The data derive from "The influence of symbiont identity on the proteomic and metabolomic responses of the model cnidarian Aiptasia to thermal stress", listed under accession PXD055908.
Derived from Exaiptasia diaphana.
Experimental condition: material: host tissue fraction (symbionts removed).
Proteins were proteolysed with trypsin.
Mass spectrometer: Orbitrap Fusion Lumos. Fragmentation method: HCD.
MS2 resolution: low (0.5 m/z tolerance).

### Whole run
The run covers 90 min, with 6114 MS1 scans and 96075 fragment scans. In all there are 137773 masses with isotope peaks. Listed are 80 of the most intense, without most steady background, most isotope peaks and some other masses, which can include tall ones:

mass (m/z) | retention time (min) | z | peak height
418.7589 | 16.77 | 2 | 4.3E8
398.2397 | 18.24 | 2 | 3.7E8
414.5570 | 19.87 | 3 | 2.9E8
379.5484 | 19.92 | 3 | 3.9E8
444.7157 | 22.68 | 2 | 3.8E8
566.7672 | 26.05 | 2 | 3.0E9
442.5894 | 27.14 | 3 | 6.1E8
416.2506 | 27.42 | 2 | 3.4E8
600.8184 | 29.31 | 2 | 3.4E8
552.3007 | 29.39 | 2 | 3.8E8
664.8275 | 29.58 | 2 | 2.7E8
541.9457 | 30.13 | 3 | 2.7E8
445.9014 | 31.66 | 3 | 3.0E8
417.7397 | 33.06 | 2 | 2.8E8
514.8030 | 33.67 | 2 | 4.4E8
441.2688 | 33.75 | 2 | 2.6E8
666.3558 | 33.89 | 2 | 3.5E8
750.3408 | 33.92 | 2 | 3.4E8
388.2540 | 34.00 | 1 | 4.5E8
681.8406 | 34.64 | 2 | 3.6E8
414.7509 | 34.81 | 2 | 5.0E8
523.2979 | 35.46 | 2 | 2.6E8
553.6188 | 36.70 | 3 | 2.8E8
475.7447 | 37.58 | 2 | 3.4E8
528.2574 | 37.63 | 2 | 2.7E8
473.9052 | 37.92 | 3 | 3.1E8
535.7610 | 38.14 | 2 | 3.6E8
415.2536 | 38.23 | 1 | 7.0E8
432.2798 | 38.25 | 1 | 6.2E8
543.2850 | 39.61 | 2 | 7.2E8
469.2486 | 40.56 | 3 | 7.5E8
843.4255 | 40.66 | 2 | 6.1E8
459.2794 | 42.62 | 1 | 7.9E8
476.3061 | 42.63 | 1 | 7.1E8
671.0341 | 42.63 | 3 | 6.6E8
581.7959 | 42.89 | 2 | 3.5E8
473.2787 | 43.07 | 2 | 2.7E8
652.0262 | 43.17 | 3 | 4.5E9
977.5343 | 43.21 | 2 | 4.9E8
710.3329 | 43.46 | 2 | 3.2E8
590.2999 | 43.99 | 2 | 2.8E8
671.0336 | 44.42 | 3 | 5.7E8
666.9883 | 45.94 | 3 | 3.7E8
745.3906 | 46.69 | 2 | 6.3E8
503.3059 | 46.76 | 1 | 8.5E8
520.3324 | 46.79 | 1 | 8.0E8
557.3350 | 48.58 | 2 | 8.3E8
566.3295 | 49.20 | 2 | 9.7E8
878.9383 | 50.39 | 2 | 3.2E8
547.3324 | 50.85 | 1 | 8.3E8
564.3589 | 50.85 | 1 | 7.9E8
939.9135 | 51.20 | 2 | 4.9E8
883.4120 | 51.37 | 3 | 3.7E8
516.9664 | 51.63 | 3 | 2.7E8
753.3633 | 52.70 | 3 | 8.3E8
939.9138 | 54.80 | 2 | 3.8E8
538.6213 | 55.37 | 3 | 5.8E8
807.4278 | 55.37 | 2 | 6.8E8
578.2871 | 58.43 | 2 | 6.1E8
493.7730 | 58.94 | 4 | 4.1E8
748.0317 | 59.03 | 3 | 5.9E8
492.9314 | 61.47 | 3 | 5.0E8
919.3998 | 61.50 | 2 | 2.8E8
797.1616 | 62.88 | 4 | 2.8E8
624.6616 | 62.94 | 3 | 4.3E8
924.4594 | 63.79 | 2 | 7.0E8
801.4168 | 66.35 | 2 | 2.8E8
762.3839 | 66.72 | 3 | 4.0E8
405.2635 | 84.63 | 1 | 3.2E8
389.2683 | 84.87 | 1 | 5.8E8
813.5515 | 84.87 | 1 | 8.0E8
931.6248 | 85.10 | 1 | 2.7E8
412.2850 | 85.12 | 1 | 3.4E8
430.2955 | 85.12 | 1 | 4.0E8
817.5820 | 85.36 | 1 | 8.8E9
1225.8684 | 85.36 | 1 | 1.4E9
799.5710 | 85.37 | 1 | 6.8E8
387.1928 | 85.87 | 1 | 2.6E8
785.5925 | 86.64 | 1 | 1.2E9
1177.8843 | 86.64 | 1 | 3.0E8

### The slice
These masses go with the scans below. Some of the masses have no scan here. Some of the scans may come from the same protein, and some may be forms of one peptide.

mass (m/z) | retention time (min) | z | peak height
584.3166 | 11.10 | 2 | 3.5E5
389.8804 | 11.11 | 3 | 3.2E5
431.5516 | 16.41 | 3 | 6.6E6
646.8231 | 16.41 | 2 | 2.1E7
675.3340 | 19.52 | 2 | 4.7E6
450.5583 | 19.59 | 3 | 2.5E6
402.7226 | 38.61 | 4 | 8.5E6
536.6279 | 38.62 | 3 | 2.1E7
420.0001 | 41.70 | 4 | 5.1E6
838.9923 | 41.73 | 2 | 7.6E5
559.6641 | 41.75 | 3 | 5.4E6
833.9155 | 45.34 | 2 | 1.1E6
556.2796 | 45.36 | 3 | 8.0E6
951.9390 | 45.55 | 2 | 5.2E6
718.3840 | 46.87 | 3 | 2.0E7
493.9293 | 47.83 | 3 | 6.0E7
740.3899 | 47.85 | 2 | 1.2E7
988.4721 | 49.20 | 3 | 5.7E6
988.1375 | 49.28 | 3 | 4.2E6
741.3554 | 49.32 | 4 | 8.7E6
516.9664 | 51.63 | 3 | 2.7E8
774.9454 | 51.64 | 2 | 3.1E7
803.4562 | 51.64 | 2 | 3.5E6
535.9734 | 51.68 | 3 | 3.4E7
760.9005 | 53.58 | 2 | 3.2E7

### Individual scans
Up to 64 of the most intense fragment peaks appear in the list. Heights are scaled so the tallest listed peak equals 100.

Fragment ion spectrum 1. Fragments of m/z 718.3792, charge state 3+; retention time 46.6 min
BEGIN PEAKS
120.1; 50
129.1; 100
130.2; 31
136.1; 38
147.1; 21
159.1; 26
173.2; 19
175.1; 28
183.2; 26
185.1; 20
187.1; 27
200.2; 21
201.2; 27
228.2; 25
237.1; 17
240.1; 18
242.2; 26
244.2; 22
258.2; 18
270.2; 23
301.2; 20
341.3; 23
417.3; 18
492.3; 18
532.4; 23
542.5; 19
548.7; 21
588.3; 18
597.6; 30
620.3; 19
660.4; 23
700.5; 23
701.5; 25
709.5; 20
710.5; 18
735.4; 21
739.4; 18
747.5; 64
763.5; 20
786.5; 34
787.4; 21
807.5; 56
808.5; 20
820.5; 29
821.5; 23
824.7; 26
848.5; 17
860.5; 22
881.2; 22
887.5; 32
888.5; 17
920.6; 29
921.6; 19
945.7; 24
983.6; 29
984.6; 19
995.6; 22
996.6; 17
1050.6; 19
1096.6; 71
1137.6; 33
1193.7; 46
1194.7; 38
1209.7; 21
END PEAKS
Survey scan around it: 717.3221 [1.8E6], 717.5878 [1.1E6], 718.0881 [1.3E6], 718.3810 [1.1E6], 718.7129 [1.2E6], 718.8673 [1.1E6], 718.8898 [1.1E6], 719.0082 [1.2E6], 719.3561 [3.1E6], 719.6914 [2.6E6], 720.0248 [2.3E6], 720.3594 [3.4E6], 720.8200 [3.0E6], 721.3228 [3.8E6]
Hits:
- YTKLVEEKNQLFQDLER	95%
From: Myosin heavy chain (A0A913XA98)
Identified fragments:
immonium F	120.1
immonium Y	136.1
y1	175.1
a2	237.1
y3	417.3
y4	532.4
y5	660.4
b12^2+	747.5
y6	807.5
y6 13C	808.5
y13^2+	824.7
y14^2+	881.2
y7	920.6
y7 13C	921.6
y16^2+	995.6

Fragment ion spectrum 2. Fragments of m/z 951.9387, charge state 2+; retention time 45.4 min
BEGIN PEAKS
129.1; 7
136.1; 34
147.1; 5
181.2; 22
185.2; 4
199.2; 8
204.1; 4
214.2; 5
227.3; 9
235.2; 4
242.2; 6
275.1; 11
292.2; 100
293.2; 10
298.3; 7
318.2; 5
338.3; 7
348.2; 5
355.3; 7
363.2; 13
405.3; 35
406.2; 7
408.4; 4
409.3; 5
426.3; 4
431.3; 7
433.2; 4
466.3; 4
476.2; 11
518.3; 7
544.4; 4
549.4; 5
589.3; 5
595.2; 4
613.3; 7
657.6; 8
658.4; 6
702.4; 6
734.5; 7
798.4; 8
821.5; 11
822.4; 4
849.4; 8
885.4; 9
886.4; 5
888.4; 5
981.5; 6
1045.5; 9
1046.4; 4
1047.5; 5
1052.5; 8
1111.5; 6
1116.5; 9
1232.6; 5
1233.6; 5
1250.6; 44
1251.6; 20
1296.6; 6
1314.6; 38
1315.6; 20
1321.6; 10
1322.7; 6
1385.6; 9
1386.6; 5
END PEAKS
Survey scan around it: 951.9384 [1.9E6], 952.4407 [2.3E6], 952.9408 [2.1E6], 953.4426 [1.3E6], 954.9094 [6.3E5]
Hits:
- YQILAPTAC[+57.0215]SGQFM[+15.9949]DGK	99%
From: Myosin heavy chain (A0A913XA98)
Identified fragments:
y1-H2O	129.1
y1	147.1
y2	204.1
b2-NH3	275.1
b2	292.2
b3	405.3
b3 13C	406.2
y4	466.3
b4	518.3
b5	589.3
y5	613.3
y12^2+	657.6
y7	798.4
y8	885.4
y8 13C	886.4
y9	1045.5
y9 13C	1046.4
y10	1116.5
y12-H2O	1296.6
y12	1314.6
y12 13C	1315.6
y13	1385.6
y13 13C	1386.6

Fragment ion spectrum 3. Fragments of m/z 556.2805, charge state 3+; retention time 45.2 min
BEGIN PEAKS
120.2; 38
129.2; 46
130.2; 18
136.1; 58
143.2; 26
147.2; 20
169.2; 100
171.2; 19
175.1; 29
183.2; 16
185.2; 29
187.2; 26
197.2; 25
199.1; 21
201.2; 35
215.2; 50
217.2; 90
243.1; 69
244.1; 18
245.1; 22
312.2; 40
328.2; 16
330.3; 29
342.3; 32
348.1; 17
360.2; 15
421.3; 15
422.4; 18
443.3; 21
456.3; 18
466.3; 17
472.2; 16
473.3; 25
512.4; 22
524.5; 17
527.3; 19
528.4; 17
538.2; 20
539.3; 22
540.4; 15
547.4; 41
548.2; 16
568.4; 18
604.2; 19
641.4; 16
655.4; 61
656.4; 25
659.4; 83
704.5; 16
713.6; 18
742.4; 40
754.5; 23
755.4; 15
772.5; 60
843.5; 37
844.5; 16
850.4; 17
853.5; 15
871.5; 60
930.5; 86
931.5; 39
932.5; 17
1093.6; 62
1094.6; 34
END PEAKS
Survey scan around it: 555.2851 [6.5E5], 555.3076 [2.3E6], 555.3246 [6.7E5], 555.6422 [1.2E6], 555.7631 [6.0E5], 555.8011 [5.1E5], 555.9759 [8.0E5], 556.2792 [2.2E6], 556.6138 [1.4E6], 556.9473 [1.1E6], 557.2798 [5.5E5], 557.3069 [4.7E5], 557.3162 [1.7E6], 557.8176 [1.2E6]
Hits:
- LMDTLYSTSPHFVR	99%
From: Myosin heavy chain (A0A913XA98)
Identified fragments:
immonium F	120.2
immonium Y	136.1
y1	175.1
a2	217.2
b2	245.1
y5^2+	328.2
b3	360.2
y3	421.3
y7^2+	422.4
y9^2+	547.4
y10^2+	604.2
y5	655.4
y5 13C	656.4
y6	742.4
y7	843.5
y7 13C	844.5
y8	930.5
y8 13C	931.5
y9	1093.6
y9 13C	1094.6

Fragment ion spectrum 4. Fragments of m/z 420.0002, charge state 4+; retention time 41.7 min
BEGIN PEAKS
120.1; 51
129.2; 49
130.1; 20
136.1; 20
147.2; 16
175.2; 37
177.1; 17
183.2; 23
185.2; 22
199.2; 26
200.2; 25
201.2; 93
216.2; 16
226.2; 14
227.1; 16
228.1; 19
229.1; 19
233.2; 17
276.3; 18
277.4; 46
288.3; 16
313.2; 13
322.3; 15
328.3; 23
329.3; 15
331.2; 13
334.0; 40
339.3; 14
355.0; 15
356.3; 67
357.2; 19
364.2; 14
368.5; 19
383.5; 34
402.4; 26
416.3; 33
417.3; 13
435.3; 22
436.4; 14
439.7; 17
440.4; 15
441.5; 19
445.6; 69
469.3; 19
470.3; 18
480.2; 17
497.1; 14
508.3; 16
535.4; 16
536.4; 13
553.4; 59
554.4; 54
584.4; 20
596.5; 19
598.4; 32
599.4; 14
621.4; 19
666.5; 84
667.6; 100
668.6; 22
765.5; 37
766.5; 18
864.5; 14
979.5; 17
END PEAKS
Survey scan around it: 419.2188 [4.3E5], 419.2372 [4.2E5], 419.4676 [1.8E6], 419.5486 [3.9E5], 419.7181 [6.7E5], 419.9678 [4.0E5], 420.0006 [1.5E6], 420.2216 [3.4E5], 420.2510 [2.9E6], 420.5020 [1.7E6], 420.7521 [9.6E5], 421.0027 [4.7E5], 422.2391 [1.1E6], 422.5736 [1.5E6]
Hits:
- KAGVIDTNLVLHQLR	99%
From: Myosin heavy chain (A0A913XA98)
Identified fragments:
b3^2+	129.2
y1	175.2
b2-NH3	183.2
y4^2+	277.4
y2	288.3
a4	328.3
y5^2+	334.0
b4-NH3	339.3
b4	356.3
b4 13C	357.2
y6^2+	383.5
y3	416.3
b5	469.3
y8^2+	497.1
y4-H2O	535.4
y4	553.4
b6	584.4
y5	666.5
y6	765.5
y6 13C	766.5

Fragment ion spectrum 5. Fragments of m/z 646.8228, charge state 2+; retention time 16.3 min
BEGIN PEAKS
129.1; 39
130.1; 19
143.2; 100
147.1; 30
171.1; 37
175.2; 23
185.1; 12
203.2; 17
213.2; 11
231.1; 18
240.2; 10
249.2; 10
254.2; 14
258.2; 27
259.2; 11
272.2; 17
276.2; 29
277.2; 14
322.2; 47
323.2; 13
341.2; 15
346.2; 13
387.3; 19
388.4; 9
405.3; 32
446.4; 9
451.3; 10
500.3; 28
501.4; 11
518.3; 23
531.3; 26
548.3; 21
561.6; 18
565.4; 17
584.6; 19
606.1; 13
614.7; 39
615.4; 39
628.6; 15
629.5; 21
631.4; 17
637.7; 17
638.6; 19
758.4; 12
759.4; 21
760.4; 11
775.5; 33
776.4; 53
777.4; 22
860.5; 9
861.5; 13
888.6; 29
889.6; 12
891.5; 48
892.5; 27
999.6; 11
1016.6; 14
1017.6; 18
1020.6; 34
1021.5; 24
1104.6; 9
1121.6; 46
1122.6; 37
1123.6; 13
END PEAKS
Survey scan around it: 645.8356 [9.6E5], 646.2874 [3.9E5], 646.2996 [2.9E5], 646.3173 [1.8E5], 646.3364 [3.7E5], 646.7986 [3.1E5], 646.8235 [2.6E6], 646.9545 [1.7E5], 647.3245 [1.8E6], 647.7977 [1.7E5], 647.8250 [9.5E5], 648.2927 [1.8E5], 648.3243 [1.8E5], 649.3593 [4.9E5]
Hits:
- M[+15.9949]EQLKEIEEK	99%
From: Myosin heavy chain (A0A913XA98)
Identified fragments:
y1-H2O	129.1
y1	147.1
a2	249.2
y2-H2O	258.2
y2	276.2
y3-H2O or b3-H2O	387.3
y3	405.3
b4-H2O	500.3
b4-H2O 13C	501.4
b4 or y4	518.3
b5-NH3 or y5-H2O	629.5
b6-NH3 or y6-NH3	758.4
y6	775.5
a7	860.5
y7 or b7	888.6
y8-NH3 or b8-H2O	999.6
y8	1016.6
b8	1017.6

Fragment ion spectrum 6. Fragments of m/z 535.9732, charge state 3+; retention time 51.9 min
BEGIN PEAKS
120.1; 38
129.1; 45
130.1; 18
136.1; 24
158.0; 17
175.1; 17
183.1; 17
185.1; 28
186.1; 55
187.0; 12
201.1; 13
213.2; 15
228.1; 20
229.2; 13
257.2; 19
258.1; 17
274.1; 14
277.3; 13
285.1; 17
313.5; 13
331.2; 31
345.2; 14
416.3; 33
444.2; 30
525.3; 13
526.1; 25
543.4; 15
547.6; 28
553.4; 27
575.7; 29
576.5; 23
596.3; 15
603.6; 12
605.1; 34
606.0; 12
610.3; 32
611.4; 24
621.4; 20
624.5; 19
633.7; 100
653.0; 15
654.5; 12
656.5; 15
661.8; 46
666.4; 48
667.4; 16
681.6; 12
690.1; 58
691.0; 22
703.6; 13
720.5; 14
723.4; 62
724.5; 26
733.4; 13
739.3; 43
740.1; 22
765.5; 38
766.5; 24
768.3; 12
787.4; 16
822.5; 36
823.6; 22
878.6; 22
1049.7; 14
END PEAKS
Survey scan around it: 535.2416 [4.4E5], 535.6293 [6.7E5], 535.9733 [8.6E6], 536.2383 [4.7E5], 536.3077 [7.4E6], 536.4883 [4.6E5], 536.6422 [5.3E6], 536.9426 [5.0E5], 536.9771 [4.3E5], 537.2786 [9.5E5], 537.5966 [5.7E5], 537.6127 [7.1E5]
Hits: no reliable match

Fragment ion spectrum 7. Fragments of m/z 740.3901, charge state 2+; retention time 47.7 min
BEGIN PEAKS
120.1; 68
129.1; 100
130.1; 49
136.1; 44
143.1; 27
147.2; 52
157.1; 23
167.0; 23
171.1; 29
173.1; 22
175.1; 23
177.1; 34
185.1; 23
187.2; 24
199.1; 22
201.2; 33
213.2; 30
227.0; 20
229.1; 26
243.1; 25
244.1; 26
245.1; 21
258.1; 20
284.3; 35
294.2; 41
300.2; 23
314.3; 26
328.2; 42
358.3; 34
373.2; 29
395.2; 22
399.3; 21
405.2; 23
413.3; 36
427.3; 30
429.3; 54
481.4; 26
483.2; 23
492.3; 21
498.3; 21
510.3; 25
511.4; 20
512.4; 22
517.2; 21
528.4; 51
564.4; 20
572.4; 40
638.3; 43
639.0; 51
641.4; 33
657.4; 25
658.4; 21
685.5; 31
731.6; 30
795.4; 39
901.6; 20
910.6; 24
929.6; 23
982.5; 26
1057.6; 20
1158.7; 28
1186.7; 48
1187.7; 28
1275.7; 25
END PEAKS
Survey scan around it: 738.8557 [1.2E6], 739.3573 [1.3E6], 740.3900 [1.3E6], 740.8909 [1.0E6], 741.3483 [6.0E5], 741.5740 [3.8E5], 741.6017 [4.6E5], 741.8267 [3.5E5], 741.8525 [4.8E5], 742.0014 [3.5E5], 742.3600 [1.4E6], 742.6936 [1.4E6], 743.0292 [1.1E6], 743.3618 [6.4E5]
Hits:
- GFPNRIPFQEFK	99%
From: Myosin heavy chain (A0A913XA98)
Identified fragments:
immonium F	120.1
y1-H2O	129.1
y1	147.2
a2	177.1
b2-H2O	187.2
b3-H2O	284.3
y2	294.2
b4-NH3	399.3
y3-H2O	405.2
b5	572.4
y10^2+	638.3
a6	657.4
b6	685.5
p-H2O^2+	731.6
y6	795.4
b8	929.6
b9	1057.6
a10	1158.7
b10	1186.7
b10 13C	1187.7
y10	1275.7

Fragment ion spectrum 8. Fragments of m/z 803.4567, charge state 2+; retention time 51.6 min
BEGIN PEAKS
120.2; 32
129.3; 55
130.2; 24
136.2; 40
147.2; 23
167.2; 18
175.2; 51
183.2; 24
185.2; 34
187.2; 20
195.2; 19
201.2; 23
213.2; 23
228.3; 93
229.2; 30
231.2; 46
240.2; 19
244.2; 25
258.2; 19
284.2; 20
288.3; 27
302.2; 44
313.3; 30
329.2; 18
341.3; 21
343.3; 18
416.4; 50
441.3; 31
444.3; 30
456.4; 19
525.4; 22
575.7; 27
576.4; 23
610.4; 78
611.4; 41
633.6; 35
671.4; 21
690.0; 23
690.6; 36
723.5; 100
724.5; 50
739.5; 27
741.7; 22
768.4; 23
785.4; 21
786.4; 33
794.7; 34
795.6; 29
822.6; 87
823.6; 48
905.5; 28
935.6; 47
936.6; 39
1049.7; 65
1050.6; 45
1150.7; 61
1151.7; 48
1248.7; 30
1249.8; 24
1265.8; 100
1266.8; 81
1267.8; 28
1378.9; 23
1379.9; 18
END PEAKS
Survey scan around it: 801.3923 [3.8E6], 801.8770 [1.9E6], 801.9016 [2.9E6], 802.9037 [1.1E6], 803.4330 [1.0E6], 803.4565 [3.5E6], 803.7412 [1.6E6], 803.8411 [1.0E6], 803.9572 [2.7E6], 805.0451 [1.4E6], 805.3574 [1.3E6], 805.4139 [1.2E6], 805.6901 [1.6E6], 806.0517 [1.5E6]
Compared with scan 4, the neutral mass is about 71.07 Da lighter. The peaks in common include scan 4's y1, y2 and y3.
Hits:
- AGVIDTNLVLH[+57.0215]QLR	90%
From: Myosin heavy chain (A0A913XA98)
Identified fragments:
b2	129.3
y1	175.2
b3	228.3
y2	288.3
a4	313.3
b4	341.3
y3	416.4
b5	456.4
y8^2+	525.4
y4	610.4
y4 13C	611.4
y10^2+	633.6
b7	671.4
y11^2+	690.0
y5	723.5
y5 13C	724.5
y12^2+	739.5
p-H2O^2+	794.7
y6	822.6
y6 13C	823.6
y7	935.6
y8	1049.7
y8 13C	1050.6
y9	1150.7
y9 13C	1151.7
y10	1265.8
y10 13C	1266.8
y11	1378.9
y11 13C	1379.9

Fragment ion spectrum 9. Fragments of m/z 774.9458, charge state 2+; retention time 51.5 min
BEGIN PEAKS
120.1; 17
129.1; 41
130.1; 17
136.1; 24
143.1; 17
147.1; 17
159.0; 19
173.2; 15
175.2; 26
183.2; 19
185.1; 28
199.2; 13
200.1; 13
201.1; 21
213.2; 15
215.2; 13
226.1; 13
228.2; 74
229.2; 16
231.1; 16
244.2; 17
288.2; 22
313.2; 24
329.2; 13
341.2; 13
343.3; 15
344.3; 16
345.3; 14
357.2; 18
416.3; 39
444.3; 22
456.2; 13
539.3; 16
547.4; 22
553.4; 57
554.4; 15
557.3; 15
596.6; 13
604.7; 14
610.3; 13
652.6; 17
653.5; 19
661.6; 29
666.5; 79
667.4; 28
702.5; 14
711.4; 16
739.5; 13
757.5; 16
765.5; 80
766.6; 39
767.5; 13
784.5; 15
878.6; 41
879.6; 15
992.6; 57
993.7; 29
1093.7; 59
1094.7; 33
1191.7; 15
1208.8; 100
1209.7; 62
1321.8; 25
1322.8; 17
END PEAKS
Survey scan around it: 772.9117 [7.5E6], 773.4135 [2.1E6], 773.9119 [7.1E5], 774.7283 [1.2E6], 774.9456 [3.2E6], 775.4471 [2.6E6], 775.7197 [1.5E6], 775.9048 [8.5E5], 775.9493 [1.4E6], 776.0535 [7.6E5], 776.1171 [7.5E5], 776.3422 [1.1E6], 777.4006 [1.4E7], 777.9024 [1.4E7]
Against scan 8, the neutral mass is about 57.02 Da lighter. Recurring here: that scan's b2, b3, b4, b5, y1, y2 and y3. Shifted by that mass: scan 8's y4 to 553.4, y5 to 666.5, y6 to 765.5, y7 to 878.6, y8 to 992.6.
Hits:
- AGVIDTNLVLHQLR	99%
From: Myosin heavy chain (A0A913XA98)
Identified fragments:
b2	129.1
y1	175.2
b3	228.2
y2	288.2
a4	313.2
b4	341.2
y3	416.3
b5	456.2
b6-H2O	539.3
y9^2+	547.4
y4	553.4
y4 13C	554.4
b6	557.3
b7-H2O	653.5
y11^2+	661.6
y5	666.5
y5 13C	667.4
y13^2+	739.5
y6	765.5
y6 13C	766.6
b8	784.5
y7	878.6
y7 13C	879.6
y8	992.6
y8 13C	993.7
y9	1093.7
y9 13C	1094.7
y10-NH3	1191.7
y10	1208.8
y10 13C	1209.7
y11	1321.8
y11 13C	1322.8

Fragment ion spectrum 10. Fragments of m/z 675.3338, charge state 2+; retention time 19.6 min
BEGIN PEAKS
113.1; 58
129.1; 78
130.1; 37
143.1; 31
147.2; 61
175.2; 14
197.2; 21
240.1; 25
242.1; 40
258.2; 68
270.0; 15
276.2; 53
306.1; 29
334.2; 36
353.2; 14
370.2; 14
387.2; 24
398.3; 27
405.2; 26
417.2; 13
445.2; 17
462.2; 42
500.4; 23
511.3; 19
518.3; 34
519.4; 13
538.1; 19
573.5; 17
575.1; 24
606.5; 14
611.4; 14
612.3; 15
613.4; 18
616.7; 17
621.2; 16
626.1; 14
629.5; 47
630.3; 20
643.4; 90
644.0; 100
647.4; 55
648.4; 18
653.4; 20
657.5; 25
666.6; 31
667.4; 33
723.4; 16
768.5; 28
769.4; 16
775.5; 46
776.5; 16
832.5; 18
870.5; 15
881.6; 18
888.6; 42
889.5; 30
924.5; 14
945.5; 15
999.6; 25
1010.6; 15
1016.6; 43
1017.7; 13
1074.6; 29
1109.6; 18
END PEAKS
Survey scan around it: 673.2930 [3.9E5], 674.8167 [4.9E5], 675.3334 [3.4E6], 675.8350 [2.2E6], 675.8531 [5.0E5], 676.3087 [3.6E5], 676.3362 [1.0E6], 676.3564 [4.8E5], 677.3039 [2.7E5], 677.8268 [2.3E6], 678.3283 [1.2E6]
Relative to scan 5, the neutral mass is about 57.02 Da heavier. The peaks in common include scan 5's y1, y2, y3, y6 and y8. Moved by the same mass: scan 5's b8 to 1074.6.
Hits:
- [+57.0215]-M[+15.9949]EQLKEIEEK	90%
From: Myosin heavy chain (A0A913XA98)
Identified fragments:
y1-H2O	129.1
y1	147.2
y2	276.2
a2	306.1
b2	334.2
y3-H2O	387.2
y3	405.2
b3-NH3	445.2
b3	462.2
y4	518.3
y4 13C	519.4
y9^2+	573.5
y5	647.4
y5 13C	648.4
p-H2O^2+	666.6
y6	775.5
y6 13C	776.5
b6	832.5
y7-H2O	870.5
y7	888.6
y7 13C	889.5
b7	945.5
y8-NH3	999.6
y8	1016.6
y8 13C	1017.7
b8	1074.6

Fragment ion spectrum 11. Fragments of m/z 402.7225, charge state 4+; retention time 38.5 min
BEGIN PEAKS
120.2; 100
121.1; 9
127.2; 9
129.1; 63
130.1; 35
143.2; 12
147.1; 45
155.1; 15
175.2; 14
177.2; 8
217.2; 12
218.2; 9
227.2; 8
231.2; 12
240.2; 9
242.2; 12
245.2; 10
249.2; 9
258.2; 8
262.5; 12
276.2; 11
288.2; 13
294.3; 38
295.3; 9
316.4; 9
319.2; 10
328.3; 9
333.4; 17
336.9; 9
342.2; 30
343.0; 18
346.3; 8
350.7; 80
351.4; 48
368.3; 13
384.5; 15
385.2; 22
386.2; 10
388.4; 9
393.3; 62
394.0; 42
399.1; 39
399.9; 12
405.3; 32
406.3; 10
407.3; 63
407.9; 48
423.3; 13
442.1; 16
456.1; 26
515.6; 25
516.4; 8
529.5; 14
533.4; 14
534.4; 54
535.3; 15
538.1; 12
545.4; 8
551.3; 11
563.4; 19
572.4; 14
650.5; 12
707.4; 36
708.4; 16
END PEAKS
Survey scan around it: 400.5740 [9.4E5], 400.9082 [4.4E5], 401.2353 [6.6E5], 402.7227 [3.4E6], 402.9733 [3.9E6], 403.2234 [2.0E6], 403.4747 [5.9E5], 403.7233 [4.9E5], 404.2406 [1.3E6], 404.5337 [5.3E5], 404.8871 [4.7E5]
Hits:
- KGFPNRIPFQEFK	99%
From: Myosin heavy chain (A0A913XA98)
Identified fragments:
immonium F	120.2
y1-H2O	129.1
y1	147.1
y2-H2O or y4^2+	276.2
y2	294.3
b3	333.4
b6^2+	350.7
y9^3+	394.0
b7^2+	407.3
y3	423.3
b8^2+	456.1
b9^2+	529.5
y4	551.3

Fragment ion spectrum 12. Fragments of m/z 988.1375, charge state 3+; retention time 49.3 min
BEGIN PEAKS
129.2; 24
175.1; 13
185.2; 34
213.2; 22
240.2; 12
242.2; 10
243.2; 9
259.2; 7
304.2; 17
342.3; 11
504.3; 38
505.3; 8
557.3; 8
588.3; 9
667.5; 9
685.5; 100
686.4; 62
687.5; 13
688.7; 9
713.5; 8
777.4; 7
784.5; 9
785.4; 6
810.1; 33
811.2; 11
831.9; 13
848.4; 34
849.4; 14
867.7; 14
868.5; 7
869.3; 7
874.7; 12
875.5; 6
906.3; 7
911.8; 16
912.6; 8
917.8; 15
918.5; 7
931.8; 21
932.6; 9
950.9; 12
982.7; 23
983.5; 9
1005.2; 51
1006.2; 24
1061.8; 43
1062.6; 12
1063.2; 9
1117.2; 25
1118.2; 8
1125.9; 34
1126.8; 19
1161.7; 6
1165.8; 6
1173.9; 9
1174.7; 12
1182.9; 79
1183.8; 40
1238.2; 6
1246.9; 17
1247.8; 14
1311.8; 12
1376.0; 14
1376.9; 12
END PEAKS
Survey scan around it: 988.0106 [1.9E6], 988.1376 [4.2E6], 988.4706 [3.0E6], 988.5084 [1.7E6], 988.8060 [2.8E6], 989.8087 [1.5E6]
Hits:
- LVEEKNQLFQDLEREQDASADAEER	99%
From: Myosin heavy chain (A0A913XA98)
Identified fragments:
y1	175.1
a2	185.2
b2	213.2
y2	304.2
b3	342.3
y4	504.3
y4 13C	505.3
b16^3+	667.5
b6	713.5
y7	777.4
y14^2+	810.1
y8	848.4
y8 13C	849.4
y15^2+	867.7
y22^3+	874.7
y23^3+	917.8
y16^2+	931.8
y24^3+	950.9
y17^2+	1005.2
y18^2+	1061.8
y19^2+	1125.9
y20^2+	1182.9
y21^2+	1246.9
y23^2+	1376.0

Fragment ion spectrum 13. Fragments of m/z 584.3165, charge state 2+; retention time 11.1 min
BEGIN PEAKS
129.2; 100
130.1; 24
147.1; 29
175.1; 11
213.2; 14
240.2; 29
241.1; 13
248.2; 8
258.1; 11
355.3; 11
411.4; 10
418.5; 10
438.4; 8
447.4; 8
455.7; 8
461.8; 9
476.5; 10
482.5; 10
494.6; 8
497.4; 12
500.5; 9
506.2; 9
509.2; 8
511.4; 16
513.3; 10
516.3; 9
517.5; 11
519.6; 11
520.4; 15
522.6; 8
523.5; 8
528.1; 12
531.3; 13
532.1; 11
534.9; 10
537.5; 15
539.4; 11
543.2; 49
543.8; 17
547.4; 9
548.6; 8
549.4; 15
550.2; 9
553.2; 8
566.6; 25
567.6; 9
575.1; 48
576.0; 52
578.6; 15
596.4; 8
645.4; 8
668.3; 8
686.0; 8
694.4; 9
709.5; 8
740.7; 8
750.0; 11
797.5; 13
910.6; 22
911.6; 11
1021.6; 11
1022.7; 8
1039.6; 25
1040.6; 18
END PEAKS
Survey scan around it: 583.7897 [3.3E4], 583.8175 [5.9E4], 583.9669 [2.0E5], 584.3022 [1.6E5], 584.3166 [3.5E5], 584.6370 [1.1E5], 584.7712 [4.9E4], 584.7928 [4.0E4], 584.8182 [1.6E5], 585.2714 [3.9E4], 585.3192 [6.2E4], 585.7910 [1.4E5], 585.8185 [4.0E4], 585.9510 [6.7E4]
Hits:
- KELEEKYTK	99%
From: Myosin heavy chain (A0A913XA98)
Identified fragments:
y1-H2O	129.2
y1	147.1
b2-H2O	240.2
y2	248.2
b2	258.1
y3	411.4
y7^2+	455.7
b4	500.5
y8^2+	520.4
y4-NH3	522.6
y4	539.4
p-H2O^2+	575.1
y5	668.3
y6	797.5
y7	910.6
y7 13C	911.6
b8	1021.6
b8 13C	1022.7
y8	1039.6
y8 13C	1040.6

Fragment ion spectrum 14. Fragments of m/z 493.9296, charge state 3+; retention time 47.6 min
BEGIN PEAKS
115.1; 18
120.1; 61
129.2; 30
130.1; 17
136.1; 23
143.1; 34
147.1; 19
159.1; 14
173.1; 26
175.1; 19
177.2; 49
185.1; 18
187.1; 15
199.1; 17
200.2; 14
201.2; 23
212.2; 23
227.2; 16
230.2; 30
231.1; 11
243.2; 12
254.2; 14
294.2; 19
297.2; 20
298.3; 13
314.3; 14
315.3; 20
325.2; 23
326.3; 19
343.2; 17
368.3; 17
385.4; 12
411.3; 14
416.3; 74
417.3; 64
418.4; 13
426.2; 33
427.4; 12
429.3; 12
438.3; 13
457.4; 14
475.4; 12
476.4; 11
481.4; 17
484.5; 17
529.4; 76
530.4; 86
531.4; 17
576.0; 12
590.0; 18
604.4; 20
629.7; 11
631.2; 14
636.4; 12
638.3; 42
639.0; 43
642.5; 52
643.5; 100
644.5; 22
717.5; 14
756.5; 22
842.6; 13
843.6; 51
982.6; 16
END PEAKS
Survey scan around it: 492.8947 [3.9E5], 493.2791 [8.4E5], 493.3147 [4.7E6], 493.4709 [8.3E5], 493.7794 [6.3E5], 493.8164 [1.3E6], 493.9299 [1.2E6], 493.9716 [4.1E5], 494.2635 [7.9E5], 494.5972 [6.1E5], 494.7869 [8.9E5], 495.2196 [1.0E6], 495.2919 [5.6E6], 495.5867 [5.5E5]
The same neutral mass as scan 7, at another charge and at about the same time. The peaks in common include scan 7's y1, y2 and y10^2+.
Hits:
- GFPNRIPFQEFK	98%
From: Myosin heavy chain (A0A913XA98)
Identified fragments:
immonium F	120.1
y1-H2O	129.2
y1	147.1
a2	177.2
b2-H2O	187.1
y3^2+	212.2
y2	294.2
b6^2+	343.2
b4	416.3
y10^3+	426.2
b9^2+	529.4
y9^2+	590.0
y10^2+	638.3

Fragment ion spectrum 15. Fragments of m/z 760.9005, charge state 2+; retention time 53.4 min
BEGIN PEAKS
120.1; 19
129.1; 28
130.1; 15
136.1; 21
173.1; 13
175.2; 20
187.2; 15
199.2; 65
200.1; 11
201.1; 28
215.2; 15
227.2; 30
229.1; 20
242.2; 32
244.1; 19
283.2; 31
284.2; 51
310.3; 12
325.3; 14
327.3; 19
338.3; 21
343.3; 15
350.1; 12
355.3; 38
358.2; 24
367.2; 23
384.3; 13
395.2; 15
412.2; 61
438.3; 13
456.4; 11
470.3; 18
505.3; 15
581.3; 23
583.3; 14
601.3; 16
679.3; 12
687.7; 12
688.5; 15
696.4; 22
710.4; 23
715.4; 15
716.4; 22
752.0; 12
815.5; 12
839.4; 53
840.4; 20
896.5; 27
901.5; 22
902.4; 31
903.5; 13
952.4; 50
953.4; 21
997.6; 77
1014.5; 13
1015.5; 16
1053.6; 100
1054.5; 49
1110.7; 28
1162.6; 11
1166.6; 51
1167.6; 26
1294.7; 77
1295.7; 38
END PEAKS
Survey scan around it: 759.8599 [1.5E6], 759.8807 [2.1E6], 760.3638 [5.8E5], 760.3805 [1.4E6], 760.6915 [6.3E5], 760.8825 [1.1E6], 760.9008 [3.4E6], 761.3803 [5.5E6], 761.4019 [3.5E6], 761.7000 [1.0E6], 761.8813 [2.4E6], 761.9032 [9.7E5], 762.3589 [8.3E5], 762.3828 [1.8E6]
Hits:
- LLGALTLEENEYR	99%
From: Myosin heavy chain (A0A913XA98)
Identified fragments:
immonium Y	136.1
y1	175.2
a2	199.2
b2	227.2
b3	284.2
a4	327.3
y2	338.3
b4	355.3
y4	581.3
y5	710.4
p-H2O^2+	752.0
y6	839.4
y6 13C	840.4
y7	952.4
y7 13C	953.4
y8	1053.6
y9	1166.6
y9 13C	1167.6
y11	1294.7
y11 13C	1295.7

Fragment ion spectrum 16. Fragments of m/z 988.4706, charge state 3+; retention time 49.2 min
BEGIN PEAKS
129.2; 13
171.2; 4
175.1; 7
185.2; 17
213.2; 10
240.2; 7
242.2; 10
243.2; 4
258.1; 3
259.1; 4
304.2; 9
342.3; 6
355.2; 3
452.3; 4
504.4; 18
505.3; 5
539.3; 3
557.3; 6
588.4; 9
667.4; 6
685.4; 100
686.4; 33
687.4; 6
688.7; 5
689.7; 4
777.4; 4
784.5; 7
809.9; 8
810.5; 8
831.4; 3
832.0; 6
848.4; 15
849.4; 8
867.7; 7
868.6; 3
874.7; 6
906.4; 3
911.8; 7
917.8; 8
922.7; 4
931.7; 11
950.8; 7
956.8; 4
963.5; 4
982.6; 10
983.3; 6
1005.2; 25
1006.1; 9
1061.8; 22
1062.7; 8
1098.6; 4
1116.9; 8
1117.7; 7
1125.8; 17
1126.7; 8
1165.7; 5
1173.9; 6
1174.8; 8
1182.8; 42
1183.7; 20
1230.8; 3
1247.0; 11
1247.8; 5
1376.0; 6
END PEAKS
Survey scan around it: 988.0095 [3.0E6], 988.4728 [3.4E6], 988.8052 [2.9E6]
Hits:
- LVEEKNQLFQDLEREQDASADAEER picked at isotope +1	50%
- LVEEKN[+0.9840]QLFQDLEREQDASADAEER	25%
- LVEEKNQLFQ[+0.9840]DLEREQDASADAEER	10%
- LVEEKNQ[+0.9840]LFQDLEREQDASADAEER	5%
Either deamidation, or the instrument picked a heavier isotope.
From: Myosin heavy chain (A0A913XA98)
Identified fragments (top candidate):
y1	175.1
a2	185.2
b2	213.2
y2	304.2
b3	342.3
y4	504.4
y4 13C	505.3
a6	685.4
y7	777.4
y14^2+	809.9
y8	848.4
y8 13C	849.4
y15^2+	867.7
y16^2+	931.7
y9	963.5
p-H2O^3+	982.6
y17^2+	1005.2
y18^2+	1061.8
y19^2+	1125.8
y20^2+	1182.8
y21^2+	1247.0
y23^2+	1376.0

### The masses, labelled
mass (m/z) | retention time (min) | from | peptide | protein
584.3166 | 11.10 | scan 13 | KELEEKYTK | Myosin heavy chain (A0A913XA98)
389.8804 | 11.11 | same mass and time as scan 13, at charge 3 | KELEEKYTK | Myosin heavy chain (A0A913XA98)
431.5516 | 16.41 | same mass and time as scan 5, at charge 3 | M[+15.9949]EQLKEIEEK | Myosin heavy chain (A0A913XA98)
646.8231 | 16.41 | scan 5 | M[+15.9949]EQLKEIEEK | Myosin heavy chain (A0A913XA98)
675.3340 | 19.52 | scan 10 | [+57.0215]-M[+15.9949]EQLKEIEEK | Myosin heavy chain (A0A913XA98)
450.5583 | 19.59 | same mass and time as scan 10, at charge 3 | [+57.0215]-M[+15.9949]EQLKEIEEK | Myosin heavy chain (A0A913XA98)
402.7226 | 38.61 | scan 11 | KGFPNRIPFQEFK | Myosin heavy chain (A0A913XA98)
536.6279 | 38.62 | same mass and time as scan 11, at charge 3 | KGFPNRIPFQEFK | Myosin heavy chain (A0A913XA98)
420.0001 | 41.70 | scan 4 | KAGVIDTNLVLHQLR | Myosin heavy chain (A0A913XA98)
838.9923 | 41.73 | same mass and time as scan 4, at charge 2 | KAGVIDTNLVLHQLR | Myosin heavy chain (A0A913XA98)
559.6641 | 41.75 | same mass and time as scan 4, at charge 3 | KAGVIDTNLVLHQLR | Myosin heavy chain (A0A913XA98)
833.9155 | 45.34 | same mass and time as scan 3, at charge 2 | LMDTLYSTSPHFVR | Myosin heavy chain (A0A913XA98)
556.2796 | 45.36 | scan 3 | LMDTLYSTSPHFVR | Myosin heavy chain (A0A913XA98)
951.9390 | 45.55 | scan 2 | YQILAPTAC[+57.0215]SGQFM[+15.9949]DGK | Myosin heavy chain (A0A913XA98)
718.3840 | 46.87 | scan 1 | YTKLVEEKNQLFQDLER | Myosin heavy chain (A0A913XA98)
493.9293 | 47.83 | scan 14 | GFPNRIPFQEFK | Myosin heavy chain (A0A913XA98)
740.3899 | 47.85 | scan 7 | GFPNRIPFQEFK | Myosin heavy chain (A0A913XA98)
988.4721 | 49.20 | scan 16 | LVEEKNQLFQDLEREQDASADAEER picked at isotope +1 (uncertain) | Myosin heavy chain (A0A913XA98)
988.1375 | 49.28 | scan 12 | LVEEKNQLFQDLEREQDASADAEER | Myosin heavy chain (A0A913XA98)
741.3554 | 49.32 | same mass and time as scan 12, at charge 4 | LVEEKNQLFQDLEREQDASADAEER | Myosin heavy chain (A0A913XA98)
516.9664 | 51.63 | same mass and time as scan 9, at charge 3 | AGVIDTNLVLHQLR | Myosin heavy chain (A0A913XA98)
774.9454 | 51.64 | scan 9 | AGVIDTNLVLHQLR | Myosin heavy chain (A0A913XA98)
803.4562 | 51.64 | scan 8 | AGVIDTNLVLH[+57.0215]QLR | Myosin heavy chain (A0A913XA98)
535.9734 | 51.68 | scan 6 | unlabelled | -
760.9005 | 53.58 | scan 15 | LLGALTLEENEYR | Myosin heavy chain (A0A913XA98)

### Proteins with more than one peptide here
- Scans 1, 2, 3, 4, 5, 7, 8, 9, 10, 11, 12, 13, 14, 15 and 16: 11 peptides of Myosin heavy chain (A0A913XA98). These scans cover residues 645-658, 667-681, 694-706, 709-725, 731-743, 839-848 and 857-890 of its 1944 residues.